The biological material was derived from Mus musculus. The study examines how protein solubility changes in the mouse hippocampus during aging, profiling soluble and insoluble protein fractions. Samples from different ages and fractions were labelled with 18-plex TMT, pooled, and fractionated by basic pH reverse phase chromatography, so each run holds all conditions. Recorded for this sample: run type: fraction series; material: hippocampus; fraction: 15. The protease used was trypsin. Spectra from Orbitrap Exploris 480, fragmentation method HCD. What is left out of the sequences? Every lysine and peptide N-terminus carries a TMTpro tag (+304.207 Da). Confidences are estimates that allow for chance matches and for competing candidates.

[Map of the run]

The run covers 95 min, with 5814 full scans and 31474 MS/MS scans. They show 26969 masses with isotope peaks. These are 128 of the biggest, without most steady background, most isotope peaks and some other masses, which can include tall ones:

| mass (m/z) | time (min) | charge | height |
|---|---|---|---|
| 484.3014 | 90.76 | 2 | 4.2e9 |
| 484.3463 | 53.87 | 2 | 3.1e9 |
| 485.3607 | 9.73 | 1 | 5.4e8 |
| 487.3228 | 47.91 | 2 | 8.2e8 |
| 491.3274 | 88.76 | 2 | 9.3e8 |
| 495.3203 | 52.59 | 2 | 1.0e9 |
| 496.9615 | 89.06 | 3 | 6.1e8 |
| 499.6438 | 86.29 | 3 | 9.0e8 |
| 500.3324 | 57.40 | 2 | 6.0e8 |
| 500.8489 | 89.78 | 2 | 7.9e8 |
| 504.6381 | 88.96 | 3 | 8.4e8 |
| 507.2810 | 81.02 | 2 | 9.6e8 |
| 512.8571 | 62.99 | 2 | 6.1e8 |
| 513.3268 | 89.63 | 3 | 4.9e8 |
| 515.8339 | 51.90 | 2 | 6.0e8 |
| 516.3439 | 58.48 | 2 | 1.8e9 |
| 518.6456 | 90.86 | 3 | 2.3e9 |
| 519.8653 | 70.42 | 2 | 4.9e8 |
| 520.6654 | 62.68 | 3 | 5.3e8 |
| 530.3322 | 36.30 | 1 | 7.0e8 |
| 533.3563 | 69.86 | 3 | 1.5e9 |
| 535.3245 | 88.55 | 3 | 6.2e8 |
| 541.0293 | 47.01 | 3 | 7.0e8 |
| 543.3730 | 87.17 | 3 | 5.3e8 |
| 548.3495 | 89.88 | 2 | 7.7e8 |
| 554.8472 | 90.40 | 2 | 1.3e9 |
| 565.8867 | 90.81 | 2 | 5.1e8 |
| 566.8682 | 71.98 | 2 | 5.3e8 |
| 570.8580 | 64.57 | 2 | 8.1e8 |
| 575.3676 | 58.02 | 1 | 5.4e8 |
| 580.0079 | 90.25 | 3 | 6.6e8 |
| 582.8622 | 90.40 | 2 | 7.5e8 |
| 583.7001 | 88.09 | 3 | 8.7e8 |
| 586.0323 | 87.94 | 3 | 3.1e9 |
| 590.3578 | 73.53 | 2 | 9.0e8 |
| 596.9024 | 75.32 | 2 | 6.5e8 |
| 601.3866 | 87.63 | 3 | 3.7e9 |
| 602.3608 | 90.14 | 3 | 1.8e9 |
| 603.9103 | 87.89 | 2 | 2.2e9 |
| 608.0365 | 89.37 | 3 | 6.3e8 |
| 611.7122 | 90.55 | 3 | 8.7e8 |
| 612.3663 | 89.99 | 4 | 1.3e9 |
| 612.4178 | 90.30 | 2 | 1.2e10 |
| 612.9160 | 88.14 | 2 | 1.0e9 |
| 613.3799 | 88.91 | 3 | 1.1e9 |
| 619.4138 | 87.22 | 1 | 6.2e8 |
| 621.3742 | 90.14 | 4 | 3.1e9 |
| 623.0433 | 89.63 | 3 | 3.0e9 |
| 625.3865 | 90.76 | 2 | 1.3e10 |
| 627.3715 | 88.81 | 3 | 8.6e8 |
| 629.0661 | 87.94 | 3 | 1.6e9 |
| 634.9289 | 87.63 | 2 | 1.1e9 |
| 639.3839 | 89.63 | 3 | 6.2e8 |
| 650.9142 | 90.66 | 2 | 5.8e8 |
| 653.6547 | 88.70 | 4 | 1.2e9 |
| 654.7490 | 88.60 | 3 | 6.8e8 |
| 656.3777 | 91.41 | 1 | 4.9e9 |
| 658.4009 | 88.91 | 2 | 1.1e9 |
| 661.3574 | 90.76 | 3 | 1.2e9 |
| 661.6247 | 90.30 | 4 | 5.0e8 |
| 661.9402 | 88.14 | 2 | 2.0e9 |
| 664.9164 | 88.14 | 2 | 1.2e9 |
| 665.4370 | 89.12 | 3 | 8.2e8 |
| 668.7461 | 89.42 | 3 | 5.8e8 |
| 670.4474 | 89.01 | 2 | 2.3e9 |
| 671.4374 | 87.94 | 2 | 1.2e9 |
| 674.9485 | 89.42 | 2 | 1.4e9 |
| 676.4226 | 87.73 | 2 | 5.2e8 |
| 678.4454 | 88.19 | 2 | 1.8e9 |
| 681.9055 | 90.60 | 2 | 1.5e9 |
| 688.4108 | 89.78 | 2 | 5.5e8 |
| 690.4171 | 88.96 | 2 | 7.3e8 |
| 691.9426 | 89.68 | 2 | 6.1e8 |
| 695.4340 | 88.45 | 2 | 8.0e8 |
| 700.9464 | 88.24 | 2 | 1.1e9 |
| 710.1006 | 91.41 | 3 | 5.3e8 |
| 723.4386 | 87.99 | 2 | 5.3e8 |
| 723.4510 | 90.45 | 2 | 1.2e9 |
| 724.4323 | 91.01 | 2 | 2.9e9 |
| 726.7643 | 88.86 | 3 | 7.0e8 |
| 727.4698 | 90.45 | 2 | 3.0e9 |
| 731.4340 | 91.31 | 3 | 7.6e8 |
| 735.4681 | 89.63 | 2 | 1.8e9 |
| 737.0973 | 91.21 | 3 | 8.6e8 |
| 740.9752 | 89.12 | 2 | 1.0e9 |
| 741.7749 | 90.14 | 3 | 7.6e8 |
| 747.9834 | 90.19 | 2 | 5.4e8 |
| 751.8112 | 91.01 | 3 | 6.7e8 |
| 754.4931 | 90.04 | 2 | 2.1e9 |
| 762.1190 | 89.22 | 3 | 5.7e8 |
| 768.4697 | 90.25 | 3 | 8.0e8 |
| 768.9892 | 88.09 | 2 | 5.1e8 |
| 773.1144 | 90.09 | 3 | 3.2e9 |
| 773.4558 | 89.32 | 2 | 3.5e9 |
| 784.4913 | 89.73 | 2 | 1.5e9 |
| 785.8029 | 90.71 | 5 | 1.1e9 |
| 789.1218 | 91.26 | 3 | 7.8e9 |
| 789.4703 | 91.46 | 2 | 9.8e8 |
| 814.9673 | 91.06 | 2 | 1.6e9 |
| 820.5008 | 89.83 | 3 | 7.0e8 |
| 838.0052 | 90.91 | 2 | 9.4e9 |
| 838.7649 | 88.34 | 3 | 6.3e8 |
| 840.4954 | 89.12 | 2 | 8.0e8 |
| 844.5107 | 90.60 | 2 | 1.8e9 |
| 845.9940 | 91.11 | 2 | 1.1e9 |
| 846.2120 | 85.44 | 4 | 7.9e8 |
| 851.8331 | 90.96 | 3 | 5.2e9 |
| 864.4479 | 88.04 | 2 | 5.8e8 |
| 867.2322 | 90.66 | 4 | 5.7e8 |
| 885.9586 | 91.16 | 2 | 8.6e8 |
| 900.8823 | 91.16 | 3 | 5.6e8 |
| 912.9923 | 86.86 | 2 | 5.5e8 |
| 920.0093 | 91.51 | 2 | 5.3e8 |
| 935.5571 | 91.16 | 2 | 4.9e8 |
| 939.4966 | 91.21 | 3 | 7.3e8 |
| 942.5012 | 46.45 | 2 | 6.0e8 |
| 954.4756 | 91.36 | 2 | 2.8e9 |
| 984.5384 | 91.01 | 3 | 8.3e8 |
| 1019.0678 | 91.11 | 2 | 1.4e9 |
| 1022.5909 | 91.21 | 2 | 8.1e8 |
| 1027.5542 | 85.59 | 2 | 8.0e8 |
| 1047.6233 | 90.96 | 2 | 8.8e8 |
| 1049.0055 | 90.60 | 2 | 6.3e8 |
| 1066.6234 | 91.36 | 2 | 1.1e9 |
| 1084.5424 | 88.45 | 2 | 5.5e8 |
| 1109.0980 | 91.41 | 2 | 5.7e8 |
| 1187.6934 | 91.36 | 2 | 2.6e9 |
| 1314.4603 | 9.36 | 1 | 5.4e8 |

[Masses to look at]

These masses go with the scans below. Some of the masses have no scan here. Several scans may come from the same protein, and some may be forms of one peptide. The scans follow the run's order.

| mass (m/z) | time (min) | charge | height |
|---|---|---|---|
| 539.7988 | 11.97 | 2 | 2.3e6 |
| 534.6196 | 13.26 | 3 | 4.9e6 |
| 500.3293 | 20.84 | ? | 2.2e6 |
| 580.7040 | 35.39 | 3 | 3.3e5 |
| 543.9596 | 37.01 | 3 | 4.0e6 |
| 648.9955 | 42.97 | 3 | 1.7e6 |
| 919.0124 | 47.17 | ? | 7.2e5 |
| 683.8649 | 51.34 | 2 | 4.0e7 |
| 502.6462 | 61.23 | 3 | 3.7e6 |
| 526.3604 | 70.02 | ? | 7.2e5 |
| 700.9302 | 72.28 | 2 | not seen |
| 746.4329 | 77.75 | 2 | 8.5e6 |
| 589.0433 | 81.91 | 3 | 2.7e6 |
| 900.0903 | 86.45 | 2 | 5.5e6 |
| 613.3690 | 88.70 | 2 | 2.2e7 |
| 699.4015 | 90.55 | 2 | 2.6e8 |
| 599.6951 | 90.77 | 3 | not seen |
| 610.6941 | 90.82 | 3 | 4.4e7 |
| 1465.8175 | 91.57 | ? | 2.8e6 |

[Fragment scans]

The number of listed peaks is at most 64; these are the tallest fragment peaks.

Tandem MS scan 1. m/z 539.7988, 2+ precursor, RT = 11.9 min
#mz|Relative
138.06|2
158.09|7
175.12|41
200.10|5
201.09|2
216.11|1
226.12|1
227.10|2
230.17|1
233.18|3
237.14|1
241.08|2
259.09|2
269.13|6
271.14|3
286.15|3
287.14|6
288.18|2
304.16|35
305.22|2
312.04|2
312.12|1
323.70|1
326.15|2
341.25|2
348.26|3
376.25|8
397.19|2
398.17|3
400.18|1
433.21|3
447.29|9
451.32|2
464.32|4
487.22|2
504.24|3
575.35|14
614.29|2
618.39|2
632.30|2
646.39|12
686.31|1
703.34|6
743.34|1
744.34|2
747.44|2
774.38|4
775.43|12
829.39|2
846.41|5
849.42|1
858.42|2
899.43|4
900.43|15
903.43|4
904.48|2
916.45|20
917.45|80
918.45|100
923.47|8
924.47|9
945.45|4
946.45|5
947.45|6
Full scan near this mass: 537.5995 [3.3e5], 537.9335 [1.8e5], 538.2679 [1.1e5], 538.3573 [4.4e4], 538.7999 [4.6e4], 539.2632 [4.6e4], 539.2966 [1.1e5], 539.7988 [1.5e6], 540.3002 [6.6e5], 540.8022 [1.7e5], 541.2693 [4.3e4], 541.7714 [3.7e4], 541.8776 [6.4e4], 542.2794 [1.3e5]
Peak assignments:
| m/z | ion |
|---|---|
| 175.12 | y1 |
| 304.16 | y2 |
| 433.21 | y3 |
| 504.24 | y4 |
| 632.30 | y5 |
| 703.34 | y6 |
| 376.25 | b1 |
| 447.29 | b2 |
| 575.35 | b3 |
| 646.39 | b4 |
| 775.43 | b5 |
| 904.48 | b6 |
| 158.09 | y1-NH3 |
| 286.15 | y2-H2O |
| 287.14 | y2-NH3 |
| 487.22 | y4-NH3 |
| 614.29 | y5-H2O |
| 686.31 | y6-NH3 |
| 348.26 | a1 |
| 618.39 | a4 |
| 747.44 | a5 |
| 271.14 | int AQA |
| 400.18 | int AQAE |
| 305.22 | tag ion |
Peptide call: AAQAEER 99%
Source protein: Serine/threonine-protein kinase TAO2 (Taok2, Q6ZQ29)

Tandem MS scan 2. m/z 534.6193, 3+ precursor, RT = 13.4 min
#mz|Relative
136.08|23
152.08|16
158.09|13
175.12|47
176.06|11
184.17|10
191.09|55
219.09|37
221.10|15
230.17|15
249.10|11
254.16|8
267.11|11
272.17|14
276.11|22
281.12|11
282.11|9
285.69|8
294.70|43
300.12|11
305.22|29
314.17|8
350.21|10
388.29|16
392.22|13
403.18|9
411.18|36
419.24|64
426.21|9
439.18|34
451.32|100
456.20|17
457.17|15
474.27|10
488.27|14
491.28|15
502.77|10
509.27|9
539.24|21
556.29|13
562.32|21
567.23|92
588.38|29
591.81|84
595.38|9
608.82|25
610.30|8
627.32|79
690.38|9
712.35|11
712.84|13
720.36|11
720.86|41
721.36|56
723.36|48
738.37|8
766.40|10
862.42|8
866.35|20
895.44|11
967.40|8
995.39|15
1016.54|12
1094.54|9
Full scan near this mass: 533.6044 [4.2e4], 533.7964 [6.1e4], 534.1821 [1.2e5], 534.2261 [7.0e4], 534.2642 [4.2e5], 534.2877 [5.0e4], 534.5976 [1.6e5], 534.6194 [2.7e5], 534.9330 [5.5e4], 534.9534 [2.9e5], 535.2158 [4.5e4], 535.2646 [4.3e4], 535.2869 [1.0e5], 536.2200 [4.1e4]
Peak assignments:
| m/z | ion |
|---|---|
| 175.12 | y1 |
| 627.32 | y7 |
| 314.17 | y7++ |
| 392.22 | y8++ |
| 556.29 | y11++ |
| 591.81 | y12++ |
| 491.28 | b2 |
| 562.32 | b3 |
| 690.38 | b4 |
| 488.27 | b6++ |
| 608.82 | b9++ |
| 158.09 | y1-NH3 |
| 426.21 | y5-NH3 |
| 610.30 | y7-NH3 |
| 766.40 | y8-NH3 |
| 895.44 | y9-NH3 |
| 1094.54 | y11-NH3 |
| 305.22 | tag ion |
Peptide call: DAAQERPSGPGGR 99%
Source protein: MAP6 domain-containing protein 1 (Map6d1, Q14BB9)

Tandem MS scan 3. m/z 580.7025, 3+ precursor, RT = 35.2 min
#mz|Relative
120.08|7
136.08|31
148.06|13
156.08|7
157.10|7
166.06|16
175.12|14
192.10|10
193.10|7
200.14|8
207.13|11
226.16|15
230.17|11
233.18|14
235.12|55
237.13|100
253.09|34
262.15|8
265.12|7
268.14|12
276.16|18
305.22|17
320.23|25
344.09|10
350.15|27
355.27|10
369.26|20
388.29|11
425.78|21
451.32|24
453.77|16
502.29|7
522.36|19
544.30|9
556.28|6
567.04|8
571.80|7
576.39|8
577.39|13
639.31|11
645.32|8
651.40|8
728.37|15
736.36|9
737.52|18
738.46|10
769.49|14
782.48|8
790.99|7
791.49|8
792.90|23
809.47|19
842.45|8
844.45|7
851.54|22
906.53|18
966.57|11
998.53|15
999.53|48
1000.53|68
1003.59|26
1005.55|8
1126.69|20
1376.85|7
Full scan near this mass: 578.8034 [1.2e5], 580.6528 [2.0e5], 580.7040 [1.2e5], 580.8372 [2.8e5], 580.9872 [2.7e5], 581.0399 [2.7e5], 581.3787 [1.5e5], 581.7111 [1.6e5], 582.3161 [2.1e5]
Peak assignments:
| m/z | ion |
|---|---|
| 451.32 | y1 |
| 809.47 | y5 |
| 906.53 | y6 |
| 453.77 | y6++ |
| 1003.59 | y7 |
| 502.29 | y7++ |
| 737.52 | b1 |
| 369.26 | b1++ |
| 305.22 | tag ion |
Peptide call: KPPPSSSK 90%
Source protein: Fas-binding factor 1 (Fbf1, A2A870)

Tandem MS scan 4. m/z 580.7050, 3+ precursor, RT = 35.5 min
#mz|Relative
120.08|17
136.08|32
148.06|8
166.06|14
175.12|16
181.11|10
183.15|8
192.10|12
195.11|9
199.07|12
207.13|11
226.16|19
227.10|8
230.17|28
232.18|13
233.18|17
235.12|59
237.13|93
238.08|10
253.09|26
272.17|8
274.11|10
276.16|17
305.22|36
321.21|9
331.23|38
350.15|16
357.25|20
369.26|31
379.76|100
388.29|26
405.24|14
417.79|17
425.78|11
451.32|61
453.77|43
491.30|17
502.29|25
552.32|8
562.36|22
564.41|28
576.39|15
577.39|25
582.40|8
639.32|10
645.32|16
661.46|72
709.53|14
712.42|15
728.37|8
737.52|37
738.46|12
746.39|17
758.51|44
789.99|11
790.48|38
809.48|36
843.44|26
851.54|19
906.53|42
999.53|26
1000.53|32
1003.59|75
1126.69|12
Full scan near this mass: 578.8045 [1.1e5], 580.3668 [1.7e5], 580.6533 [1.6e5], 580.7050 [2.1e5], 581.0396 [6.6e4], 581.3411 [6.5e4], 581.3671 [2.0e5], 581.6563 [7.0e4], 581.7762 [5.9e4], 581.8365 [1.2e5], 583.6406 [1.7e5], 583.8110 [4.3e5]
Same precursor as scan 3 and at about the same time. Recurring here: that scan's b1, b1++, y1, y5, y6, y6++, y7 and y7++.
Peak assignments:
| m/z | ion |
|---|---|
| 451.32 | y1 |
| 712.42 | y4 |
| 809.48 | y5 |
| 405.24 | y5++ |
| 906.53 | y6 |
| 453.77 | y6++ |
| 1003.59 | y7 |
| 502.29 | y7++ |
| 737.52 | b1 |
| 369.26 | b1++ |
| 417.79 | b2++ |
| 709.53 | a1 |
| 305.22 | tag ion |
Peptide call: KPPPSSSK 95%
Source protein: Fas-binding factor 1 (Fbf1, A2A870)

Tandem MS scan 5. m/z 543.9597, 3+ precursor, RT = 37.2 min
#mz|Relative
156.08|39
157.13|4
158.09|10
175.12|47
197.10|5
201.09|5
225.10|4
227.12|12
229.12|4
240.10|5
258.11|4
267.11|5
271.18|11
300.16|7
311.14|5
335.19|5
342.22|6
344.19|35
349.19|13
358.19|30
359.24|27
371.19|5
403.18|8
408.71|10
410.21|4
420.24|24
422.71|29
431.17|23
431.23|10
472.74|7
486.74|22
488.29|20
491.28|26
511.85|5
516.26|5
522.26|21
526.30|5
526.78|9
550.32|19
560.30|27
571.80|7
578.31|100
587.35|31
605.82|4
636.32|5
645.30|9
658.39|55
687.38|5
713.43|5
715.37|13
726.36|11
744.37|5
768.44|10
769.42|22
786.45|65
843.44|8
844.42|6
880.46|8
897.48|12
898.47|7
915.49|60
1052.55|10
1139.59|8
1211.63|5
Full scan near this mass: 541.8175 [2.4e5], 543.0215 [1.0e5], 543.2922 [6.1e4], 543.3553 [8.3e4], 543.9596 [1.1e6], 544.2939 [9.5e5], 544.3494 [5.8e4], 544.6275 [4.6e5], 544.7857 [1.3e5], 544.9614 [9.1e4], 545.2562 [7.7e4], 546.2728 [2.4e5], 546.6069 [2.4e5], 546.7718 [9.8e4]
Peak assignments:
| m/z | ion |
|---|---|
| 175.12 | y1 |
| 359.24 | y3 |
| 488.29 | y4 |
| 587.35 | y5 |
| 658.39 | y6 |
| 786.45 | y7 |
| 915.49 | y8 |
| 1052.55 | y9 |
| 526.78 | y9++ |
| 1139.59 | y10 |
| 605.82 | y11++ |
| 420.24 | b1 |
| 491.28 | b2 |
| 578.31 | b3 |
| 715.37 | b4 |
| 358.19 | b4++ |
| 844.42 | b5 |
| 422.71 | b5++ |
| 486.74 | b6++ |
| 522.26 | b7++ |
| 571.80 | b8++ |
| 636.32 | b9++ |
| 158.09 | y1-NH3 |
| 271.18 | y2-NH3 |
| 342.22 | y3-NH3 |
| 768.44 | y7-H2O |
| 769.42 | y7-NH3 |
| 897.48 | y8-H2O |
| 898.47 | y8-NH3 |
| 560.30 | b3-H2O |
| 349.19 | b4-H2O++ |
| 550.32 | a3 |
| 687.38 | a4 |
| 197.10 | int SH-CO |
| 201.09 | int EA |
| 225.10 | int SH |
| 229.12 | int VE |
| 240.10 | int EQ-H2O |
| 258.11 | int EQ |
| 267.11 | int HE |
| 300.16 | int AVE |
| 371.19 | int AVEA |
Peptide call: DASHEQAVEAIR 99%
Source protein: Multiple PDZ domain protein (Mpdz, Q8VBX6)

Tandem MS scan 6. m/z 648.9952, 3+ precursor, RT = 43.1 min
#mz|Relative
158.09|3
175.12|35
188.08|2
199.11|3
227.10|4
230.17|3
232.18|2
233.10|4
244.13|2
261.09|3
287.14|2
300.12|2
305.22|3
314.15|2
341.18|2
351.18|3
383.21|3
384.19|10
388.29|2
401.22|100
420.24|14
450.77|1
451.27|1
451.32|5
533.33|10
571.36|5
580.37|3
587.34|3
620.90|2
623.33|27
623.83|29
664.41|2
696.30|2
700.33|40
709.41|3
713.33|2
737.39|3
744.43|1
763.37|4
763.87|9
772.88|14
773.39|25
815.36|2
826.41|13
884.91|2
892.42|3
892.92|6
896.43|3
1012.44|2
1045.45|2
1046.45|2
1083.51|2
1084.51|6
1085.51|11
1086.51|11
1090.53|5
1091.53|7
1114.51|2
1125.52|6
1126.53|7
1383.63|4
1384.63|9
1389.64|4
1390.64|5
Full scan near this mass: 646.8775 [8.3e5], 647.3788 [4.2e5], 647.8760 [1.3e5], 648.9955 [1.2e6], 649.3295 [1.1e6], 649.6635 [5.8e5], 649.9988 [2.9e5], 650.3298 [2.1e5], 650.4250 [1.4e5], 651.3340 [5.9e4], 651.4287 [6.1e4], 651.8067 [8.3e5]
Peak assignments:
| m/z | ion |
|---|---|
| 175.12 | y1 |
| 401.22 | y3 |
| 700.33 | y6 |
| 815.36 | y7 |
| 1045.45 | y9 |
| 763.37 | y13++ |
| 420.24 | b1 |
| 533.33 | b2 |
| 744.43 | b4 |
| 450.77 | b5++ |
| 623.33 | b8++ |
| 772.88 | b11++ |
| 158.09 | y1-NH3 |
| 287.14 | y2-NH3 |
| 383.21 | y3-H2O |
| 384.19 | y3-NH3 |
| 763.87 | b11-H2O++ |
| 199.11 | int PE-CO |
| 227.10 | int PE |
| 300.12 | int DPS |
| 713.33 | int PNRTED |
| 305.22 | tag ion |
| 451.27 | b5++ 13C |
| 623.83 | b8++ 13C |
| 773.39 | b11++ 13C |
| 1046.45 | y9 13C |
Peptide call: DLPNRTEDPSDPER 99%
Source protein: Ryanodine receptor 2 (Ryr2, E9Q401)

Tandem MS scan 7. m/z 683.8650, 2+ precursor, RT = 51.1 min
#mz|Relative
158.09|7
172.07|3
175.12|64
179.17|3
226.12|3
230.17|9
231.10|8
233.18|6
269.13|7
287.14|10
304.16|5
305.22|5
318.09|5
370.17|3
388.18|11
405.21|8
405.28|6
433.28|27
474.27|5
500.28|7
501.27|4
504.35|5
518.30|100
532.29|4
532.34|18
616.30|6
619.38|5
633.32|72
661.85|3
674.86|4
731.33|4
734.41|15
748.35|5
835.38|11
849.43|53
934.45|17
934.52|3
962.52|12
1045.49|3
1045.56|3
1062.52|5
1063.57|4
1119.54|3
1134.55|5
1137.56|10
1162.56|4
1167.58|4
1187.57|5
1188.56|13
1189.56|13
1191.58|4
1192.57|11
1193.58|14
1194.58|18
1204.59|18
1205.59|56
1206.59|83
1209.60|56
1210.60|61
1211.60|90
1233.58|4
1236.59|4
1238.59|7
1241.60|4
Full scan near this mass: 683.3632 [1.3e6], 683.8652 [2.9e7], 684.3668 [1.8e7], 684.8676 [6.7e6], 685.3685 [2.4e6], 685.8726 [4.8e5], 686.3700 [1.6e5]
Peak assignments:
| m/z | ion |
|---|---|
| 175.12 | y1 |
| 304.16 | y2 |
| 405.21 | y3 |
| 518.30 | y4 |
| 633.32 | y5 |
| 748.35 | y6 |
| 835.38 | y7 |
| 934.45 | y8 |
| 433.28 | b1 |
| 532.34 | b2 |
| 619.38 | b3 |
| 734.41 | b4 |
| 849.43 | b5 |
| 962.52 | b6 |
| 1063.57 | b7 |
| 158.09 | y1-NH3 |
| 287.14 | y2-NH3 |
| 388.18 | y3-NH3 |
| 500.28 | y4-H2O |
| 501.27 | y4-NH3 |
| 616.30 | y5-NH3 |
| 731.33 | y6-NH3 |
| 1045.56 | b7-H2O |
| 405.28 | a1 |
| 504.35 | a2 |
| 934.52 | a6 |
| 674.86 | p-H2O++ |
| 231.10 | int TE |
| 318.09 | int SDD |
| 305.22 | tag ion |
Peptide call: QVSDDLTER 99%
Source protein: Prohibitin 1 (Phb1, P67778)

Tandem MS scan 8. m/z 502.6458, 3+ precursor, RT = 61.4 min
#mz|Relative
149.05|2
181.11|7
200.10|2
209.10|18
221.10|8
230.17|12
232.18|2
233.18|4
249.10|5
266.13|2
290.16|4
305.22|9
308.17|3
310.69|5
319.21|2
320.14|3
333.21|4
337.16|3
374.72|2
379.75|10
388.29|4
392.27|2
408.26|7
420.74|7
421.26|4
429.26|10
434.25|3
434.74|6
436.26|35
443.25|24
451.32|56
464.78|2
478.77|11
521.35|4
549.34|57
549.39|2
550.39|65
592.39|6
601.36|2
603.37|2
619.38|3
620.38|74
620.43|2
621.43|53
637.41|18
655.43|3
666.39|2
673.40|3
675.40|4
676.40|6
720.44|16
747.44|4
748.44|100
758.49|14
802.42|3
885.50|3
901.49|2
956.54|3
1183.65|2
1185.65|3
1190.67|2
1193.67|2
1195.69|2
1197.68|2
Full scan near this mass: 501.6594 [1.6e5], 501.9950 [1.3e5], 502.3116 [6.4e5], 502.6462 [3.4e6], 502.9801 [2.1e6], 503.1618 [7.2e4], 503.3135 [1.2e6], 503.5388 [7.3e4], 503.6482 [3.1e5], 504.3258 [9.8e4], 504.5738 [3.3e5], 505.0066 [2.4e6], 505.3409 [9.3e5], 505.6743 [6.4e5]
Peak assignments:
| m/z | ion |
|---|---|
| 451.32 | y1 |
| 550.39 | y2 |
| 621.43 | y3 |
| 758.49 | y4 |
| 379.75 | y4++ |
| 436.26 | b1 |
| 549.34 | b2 |
| 620.38 | b3 |
| 748.44 | b4 |
| 885.50 | b5 |
| 443.25 | b5++ |
| 956.54 | b6 |
| 478.77 | b6++ |
| 434.25 | b5-H2O++ |
| 434.74 | b5-NH3++ |
| 408.26 | a1 |
| 521.35 | a2 |
| 592.39 | a3 |
| 720.44 | a4 |
| 181.11 | int HA-CO |
| 200.10 | int AQ |
| 209.10 | int HA |
| 266.13 | int QH |
| 308.17 | int HAV |
| 337.16 | int AQH |
| 305.22 | tag ion |
Peptide call: MLAQHAVK 99%
Source protein: Dolichyl-diphosphooligosaccharide--protein glycosyltransferase subunit 2 (Rpn2, Q9DBG6)

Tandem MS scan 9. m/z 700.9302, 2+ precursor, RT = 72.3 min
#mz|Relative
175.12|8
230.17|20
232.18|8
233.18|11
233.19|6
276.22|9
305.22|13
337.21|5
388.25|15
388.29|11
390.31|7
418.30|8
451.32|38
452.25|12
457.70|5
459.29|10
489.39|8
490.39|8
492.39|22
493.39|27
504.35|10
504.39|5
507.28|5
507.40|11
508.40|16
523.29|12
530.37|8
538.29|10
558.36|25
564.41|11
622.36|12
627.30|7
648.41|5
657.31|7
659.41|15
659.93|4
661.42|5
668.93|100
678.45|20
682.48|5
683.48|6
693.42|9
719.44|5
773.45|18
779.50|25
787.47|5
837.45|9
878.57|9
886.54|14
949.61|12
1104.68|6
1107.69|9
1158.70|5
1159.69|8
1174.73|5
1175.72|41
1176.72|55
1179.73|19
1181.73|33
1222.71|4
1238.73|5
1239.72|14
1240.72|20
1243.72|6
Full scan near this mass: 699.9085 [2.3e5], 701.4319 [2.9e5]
Peak assignments:
| m/z | ion |
|---|---|
| 451.32 | y1 |
| 564.41 | y2 |
| 678.45 | y3 |
| 779.50 | y4 |
| 878.57 | y5 |
| 949.61 | y6 |
| 452.25 | b1 |
| 523.29 | b2 |
| 622.36 | b3 |
| 837.45 | b5 |
| 661.42 | y3-NH3 |
| 459.29 | b2-CH4SO |
| 558.36 | b3-CH4SO |
| 659.41 | b4-CH4SO |
| 773.45 | b5-CH4SO |
| 886.54 | b6-CH4SO |
| 668.93 | p-CH4SO++ |
| 305.22 | tag ion |
Peptide call: M(+15.99)AVTNLK 99%
Source protein: Exocyst complex component 2 (Exoc2, Q9D4H1)

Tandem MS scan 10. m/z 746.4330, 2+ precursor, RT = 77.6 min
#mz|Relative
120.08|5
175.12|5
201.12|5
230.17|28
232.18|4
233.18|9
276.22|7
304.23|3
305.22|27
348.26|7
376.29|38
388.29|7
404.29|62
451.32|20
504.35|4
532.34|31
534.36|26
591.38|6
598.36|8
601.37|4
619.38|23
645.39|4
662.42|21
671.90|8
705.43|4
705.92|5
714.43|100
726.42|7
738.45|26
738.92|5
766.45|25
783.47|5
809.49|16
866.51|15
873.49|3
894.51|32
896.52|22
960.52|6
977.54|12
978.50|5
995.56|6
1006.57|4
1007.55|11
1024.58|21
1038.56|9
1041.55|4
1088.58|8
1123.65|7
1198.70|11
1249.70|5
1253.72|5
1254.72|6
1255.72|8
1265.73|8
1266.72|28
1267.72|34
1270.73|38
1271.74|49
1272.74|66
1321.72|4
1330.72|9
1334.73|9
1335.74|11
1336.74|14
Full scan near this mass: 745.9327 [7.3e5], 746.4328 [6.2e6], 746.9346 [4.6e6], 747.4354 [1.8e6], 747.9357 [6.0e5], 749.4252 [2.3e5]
Peak assignments:
| m/z | ion |
|---|---|
| 451.32 | y1 |
| 598.36 | y2 |
| 726.42 | y3 |
| 873.49 | y4 |
| 960.52 | y5 |
| 1088.58 | y6 |
| 404.29 | b1 |
| 532.34 | b2 |
| 619.38 | b3 |
| 766.45 | b4 |
| 894.51 | b5 |
| 1041.55 | b6 |
| 534.36 | y2-CH4SO |
| 662.42 | y3-CH4SO |
| 809.49 | y4-CH4SO |
| 896.52 | y5-CH4SO |
| 1024.58 | y6-CH4SO |
| 601.37 | b3-H2O |
| 977.54 | b6-CH4SO |
| 376.29 | a1 |
| 504.35 | a2 |
| 591.38 | a3 |
| 738.45 | a4 |
| 866.51 | a5 |
| 714.43 | p-CH4SO++ |
| 120.08 | imm. F |
| 305.22 | tag ion |
Peptide call: VQSFQM(+15.99)K 99%
Source protein: Vacuolar protein sorting-associated protein 35 (Vps35, Q9EQH3)

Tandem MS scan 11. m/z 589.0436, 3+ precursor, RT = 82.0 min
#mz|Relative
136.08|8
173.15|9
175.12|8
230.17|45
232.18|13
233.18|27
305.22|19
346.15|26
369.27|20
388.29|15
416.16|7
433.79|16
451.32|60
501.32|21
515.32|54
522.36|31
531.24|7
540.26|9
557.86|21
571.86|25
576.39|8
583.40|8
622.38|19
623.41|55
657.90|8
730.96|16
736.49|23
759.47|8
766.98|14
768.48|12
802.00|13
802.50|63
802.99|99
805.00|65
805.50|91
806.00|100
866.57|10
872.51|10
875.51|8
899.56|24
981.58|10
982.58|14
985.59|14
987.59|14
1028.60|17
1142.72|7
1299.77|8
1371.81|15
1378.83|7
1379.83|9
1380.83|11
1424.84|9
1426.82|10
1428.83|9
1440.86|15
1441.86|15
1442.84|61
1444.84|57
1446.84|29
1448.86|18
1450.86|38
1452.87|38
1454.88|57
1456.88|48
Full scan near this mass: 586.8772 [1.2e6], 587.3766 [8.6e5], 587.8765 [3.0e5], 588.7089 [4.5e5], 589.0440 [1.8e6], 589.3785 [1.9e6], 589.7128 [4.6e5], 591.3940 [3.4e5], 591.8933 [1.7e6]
Peak assignments:
| m/z | ion |
|---|---|
| 451.32 | y1 |
| 522.36 | y2 |
| 623.41 | y3 |
| 736.49 | y4 |
| 899.56 | y5 |
| 1028.60 | y6 |
| 369.27 | b1++ |
| 866.57 | b2 |
| 433.79 | b2++ |
| 515.32 | b3++ |
| 1142.72 | b4 |
| 571.86 | b4++ |
| 622.38 | b5++ |
| 657.90 | b6++ |
| 136.08 | imm. Y |
| 305.22 | tag ion |
Peptide call: KEYITAK 99%
Source protein: Arf-GAP with SH3 domain, ANK repeat and PH domain-containing protein 1 (Asap1, Q9QWY8)

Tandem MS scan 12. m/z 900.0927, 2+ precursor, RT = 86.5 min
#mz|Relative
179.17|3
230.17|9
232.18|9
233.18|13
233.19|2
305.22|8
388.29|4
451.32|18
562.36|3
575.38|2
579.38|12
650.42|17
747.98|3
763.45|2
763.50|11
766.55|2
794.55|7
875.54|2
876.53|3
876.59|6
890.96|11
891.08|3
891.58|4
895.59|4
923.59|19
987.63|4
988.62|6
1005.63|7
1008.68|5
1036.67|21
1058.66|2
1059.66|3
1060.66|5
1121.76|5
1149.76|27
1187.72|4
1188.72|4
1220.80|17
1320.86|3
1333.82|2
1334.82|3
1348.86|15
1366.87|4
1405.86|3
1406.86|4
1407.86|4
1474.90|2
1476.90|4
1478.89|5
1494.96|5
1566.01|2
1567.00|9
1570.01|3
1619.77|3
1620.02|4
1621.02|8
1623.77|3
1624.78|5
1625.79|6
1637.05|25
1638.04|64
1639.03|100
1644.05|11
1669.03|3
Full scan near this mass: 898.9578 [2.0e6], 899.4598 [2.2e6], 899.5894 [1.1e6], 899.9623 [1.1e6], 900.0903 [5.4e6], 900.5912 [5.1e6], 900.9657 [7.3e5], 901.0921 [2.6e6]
Peak assignments:
| m/z | ion |
|---|---|
| 451.32 | y1 |
| 579.38 | y2 |
| 650.42 | y3 |
| 763.50 | y4 |
| 876.59 | y5 |
| 1005.63 | y6 |
| 794.55 | b2 |
| 923.59 | b3 |
| 1036.67 | b4 |
| 1149.76 | b5 |
| 575.38 | b5++ |
| 1220.80 | b6 |
| 1348.86 | b7 |
| 562.36 | y2-NH3 |
| 987.63 | y6-H2O |
| 766.55 | a2 |
| 895.59 | a3 |
| 1008.68 | a4 |
| 1121.76 | a5 |
| 1320.86 | a7 |
| 891.08 | p-H2O++ |
| 891.58 | p-NH3++ |
| 305.22 | tag ion |
Peptide call: GKELLAQK 99%
Source protein: BAR/IMD domain-containing adapter protein 2 (Baiap2, Q8BKX1)

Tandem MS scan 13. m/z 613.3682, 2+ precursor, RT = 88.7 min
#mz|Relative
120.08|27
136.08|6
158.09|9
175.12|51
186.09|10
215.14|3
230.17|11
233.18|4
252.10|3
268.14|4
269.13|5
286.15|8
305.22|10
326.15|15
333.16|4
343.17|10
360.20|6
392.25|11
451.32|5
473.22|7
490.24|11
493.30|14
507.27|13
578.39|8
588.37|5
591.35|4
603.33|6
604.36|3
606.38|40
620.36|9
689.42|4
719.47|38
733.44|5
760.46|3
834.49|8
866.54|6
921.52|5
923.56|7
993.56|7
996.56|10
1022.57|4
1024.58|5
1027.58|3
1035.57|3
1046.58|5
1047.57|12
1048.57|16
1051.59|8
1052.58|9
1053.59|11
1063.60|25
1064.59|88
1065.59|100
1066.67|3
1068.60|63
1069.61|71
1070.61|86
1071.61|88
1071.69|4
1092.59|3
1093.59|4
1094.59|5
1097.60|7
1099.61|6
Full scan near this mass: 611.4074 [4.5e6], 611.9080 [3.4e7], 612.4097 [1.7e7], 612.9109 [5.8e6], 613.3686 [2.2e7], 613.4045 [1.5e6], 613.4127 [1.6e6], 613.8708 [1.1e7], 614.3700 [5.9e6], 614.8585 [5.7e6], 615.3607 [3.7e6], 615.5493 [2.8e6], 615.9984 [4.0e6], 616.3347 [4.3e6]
Peak assignments:
| m/z | ion |
|---|---|
| 175.12 | y1 |
| 360.20 | y3 |
| 507.27 | y4 |
| 620.36 | y5 |
| 733.44 | y6 |
| 834.49 | y7 |
| 392.25 | b1 |
| 493.30 | b2 |
| 606.38 | b3 |
| 719.47 | b4 |
| 866.54 | b5 |
| 923.56 | b6 |
| 158.09 | y1-NH3 |
| 286.15 | y2-NH3 |
| 343.17 | y3-NH3 |
| 490.24 | y4-NH3 |
| 603.33 | y5-NH3 |
| 588.37 | b3-H2O |
| 578.39 | a3 |
| 604.36 | p-H2O++ |
| 333.16 | int FGQ |
| 120.08 | imm. F |
| 305.22 | tag ion |
Peptide call: STLLFGQR 99%
Source protein: Kinesin-1 heavy chain (Kif5b, Q61768)

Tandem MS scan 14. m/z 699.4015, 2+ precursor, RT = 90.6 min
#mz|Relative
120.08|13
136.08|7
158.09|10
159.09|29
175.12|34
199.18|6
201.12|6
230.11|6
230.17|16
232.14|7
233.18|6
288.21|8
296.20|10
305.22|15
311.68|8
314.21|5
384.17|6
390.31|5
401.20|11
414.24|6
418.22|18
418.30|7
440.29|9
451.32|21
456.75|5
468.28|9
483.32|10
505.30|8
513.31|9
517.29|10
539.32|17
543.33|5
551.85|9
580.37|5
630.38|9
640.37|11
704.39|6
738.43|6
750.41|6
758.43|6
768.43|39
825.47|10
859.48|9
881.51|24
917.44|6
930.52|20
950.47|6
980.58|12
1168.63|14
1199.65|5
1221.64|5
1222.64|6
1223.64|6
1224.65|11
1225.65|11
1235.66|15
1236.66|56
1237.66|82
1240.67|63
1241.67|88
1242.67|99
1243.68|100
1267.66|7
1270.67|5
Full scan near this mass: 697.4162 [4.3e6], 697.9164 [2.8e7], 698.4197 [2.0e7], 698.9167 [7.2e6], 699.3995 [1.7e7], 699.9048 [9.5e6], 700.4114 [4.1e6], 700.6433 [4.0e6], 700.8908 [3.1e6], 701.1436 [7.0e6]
Peak assignments:
| m/z | ion |
|---|---|
| 175.12 | y1 |
| 232.14 | y2 |
| 418.22 | y3 |
| 517.29 | y4 |
| 630.38 | y5 |
| 758.43 | y6 |
| 859.48 | y7 |
| 930.52 | y8 |
| 468.28 | b1 |
| 539.32 | b2 |
| 640.37 | b3 |
| 768.43 | b4 |
| 881.51 | b5 |
| 980.58 | b6 |
| 158.09 | y1-NH3 |
| 401.20 | y3-NH3 |
| 750.41 | b4-H2O |
| 440.29 | a1 |
| 414.24 | int ATQL |
| 136.08 | imm. Y |
| 159.09 | imm. W |
| 305.22 | tag ion |
Peptide call: YATQLVWGR 99%
Source protein: Serine racemase (Srr, Q9QZX7)

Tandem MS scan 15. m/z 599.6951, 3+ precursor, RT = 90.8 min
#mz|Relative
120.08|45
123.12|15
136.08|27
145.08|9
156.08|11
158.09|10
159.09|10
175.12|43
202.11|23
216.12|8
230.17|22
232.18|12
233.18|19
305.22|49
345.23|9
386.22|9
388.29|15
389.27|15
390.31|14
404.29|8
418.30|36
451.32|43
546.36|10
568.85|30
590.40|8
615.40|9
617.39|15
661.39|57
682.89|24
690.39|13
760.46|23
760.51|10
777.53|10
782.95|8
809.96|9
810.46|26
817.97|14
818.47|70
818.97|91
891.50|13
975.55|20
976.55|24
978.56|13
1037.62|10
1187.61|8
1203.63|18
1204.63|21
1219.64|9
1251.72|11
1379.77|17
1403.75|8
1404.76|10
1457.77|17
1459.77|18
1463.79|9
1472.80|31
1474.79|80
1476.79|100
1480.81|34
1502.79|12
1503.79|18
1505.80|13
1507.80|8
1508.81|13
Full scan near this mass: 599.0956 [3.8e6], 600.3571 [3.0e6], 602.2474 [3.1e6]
Peak assignments:
| m/z | ion |
|---|---|
| 451.32 | y1 |
| 777.53 | y4 |
| 389.27 | y4++ |
| 1037.62 | y6 |
| 568.85 | y7++ |
| 1251.72 | y8 |
| 1379.77 | y9 |
| 690.39 | y9++ |
| 418.30 | b1 |
| 546.36 | b2 |
| 661.39 | b3 |
| 760.46 | b4 |
| 891.50 | b5 |
| 590.40 | y2-NH3 |
| 760.51 | y4-NH3 |
| 390.31 | a1 |
| 305.22 | tag ion |
Peptide call: IQDVMEGLRK 99%
Source protein: Pleckstrin homology domain-containing family A member 6 (Plekha6, Q7TQG1)

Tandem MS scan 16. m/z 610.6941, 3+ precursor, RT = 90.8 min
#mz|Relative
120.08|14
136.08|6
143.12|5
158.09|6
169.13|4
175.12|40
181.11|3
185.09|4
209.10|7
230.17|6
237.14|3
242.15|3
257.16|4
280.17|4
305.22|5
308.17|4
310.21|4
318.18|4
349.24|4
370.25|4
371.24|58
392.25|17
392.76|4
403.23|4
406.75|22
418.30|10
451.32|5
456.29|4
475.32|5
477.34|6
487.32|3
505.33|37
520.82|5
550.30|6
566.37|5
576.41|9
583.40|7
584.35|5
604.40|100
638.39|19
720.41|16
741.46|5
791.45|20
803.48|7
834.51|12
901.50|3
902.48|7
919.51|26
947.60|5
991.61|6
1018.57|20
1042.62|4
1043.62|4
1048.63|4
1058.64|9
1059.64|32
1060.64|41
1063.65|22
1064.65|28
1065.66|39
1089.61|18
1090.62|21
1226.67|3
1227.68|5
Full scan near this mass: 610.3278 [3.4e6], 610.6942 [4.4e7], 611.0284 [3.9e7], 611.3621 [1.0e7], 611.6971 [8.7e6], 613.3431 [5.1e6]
Peak assignments:
| m/z | ion |
|---|---|
| 175.12 | y1 |
| 403.23 | y3 |
| 550.30 | y4 |
| 720.41 | y6 |
| 791.45 | y7 |
| 919.51 | y8 |
| 1018.57 | y9 |
| 1089.61 | y10 |
| 1226.67 | y11 |
| 392.25 | b1 |
| 505.33 | b2 |
| 604.40 | b3 |
| 741.46 | b4 |
| 371.24 | b4++ |
| 406.75 | b5++ |
| 456.29 | b6++ |
| 584.35 | b9++ |
| 158.09 | y1-NH3 |
| 901.50 | y8-H2O |
| 902.48 | y8-NH3 |
| 487.32 | b2-H2O |
| 477.34 | a2 |
| 576.41 | a3 |
| 181.11 | int HA-CO |
| 209.10 | int HA |
| 237.14 | int VH |
| 242.15 | int AGI |
| 308.17 | int VHA |
| 318.18 | int GIF |
| 120.08 | imm. F |
| 305.22 | tag ion |
| 1090.62 | y10 13C |
Peptide call: SIVHAVQAGIFVER 99%
Source protein: Dual specificity calcium/calmodulin-dependent 3',5'-cyclic nucleotide phosphodiesterase 1A (Pde1a, Q61481) (or a close relative)

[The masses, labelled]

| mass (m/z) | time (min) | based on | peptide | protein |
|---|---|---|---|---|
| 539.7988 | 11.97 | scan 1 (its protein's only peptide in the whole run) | AAQAEER | Taok2 (rests on one peptide) |
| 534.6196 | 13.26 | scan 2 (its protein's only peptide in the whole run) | DAAQERPSGPGGR | Map6d1 (rests on one peptide) |
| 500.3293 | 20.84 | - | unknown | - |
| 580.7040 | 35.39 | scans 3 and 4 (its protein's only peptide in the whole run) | KPPPSSSK | Fbf1 (rests on one peptide) |
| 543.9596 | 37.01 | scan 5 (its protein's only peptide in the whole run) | DASHEQAVEAIR | Mpdz (rests on one peptide) |
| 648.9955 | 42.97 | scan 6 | DLPNRTEDPSDPER | Ryr2 |
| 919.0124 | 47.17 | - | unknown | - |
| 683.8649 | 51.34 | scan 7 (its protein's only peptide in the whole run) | QVSDDLTER | Phb1 (rests on one peptide) |
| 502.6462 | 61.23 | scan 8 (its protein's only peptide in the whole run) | MLAQHAVK | Rpn2 (rests on one peptide) |
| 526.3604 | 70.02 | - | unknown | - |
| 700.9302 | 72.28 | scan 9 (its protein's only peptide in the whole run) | M(+15.99)AVTNLK | Exoc2 (rests on one peptide) |
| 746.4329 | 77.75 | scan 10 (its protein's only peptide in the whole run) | VQSFQM(+15.99)K | Vps35 (rests on one peptide) |
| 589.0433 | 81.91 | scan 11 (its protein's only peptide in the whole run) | KEYITAK | Asap1 (rests on one peptide) |
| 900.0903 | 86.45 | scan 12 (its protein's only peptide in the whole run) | GKELLAQK | Baiap2 (rests on one peptide) |
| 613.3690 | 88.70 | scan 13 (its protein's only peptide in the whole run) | STLLFGQR | Kif5b (rests on one peptide) |
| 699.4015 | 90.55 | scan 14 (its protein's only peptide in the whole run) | YATQLVWGR | Srr (rests on one peptide) |
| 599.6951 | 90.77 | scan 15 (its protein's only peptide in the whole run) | IQDVMEGLRK | Plekha6 (rests on one peptide) |
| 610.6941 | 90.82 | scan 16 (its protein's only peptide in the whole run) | SIVHAVQAGIFVER | Pde1a (or a close relative) (rests on one peptide) |
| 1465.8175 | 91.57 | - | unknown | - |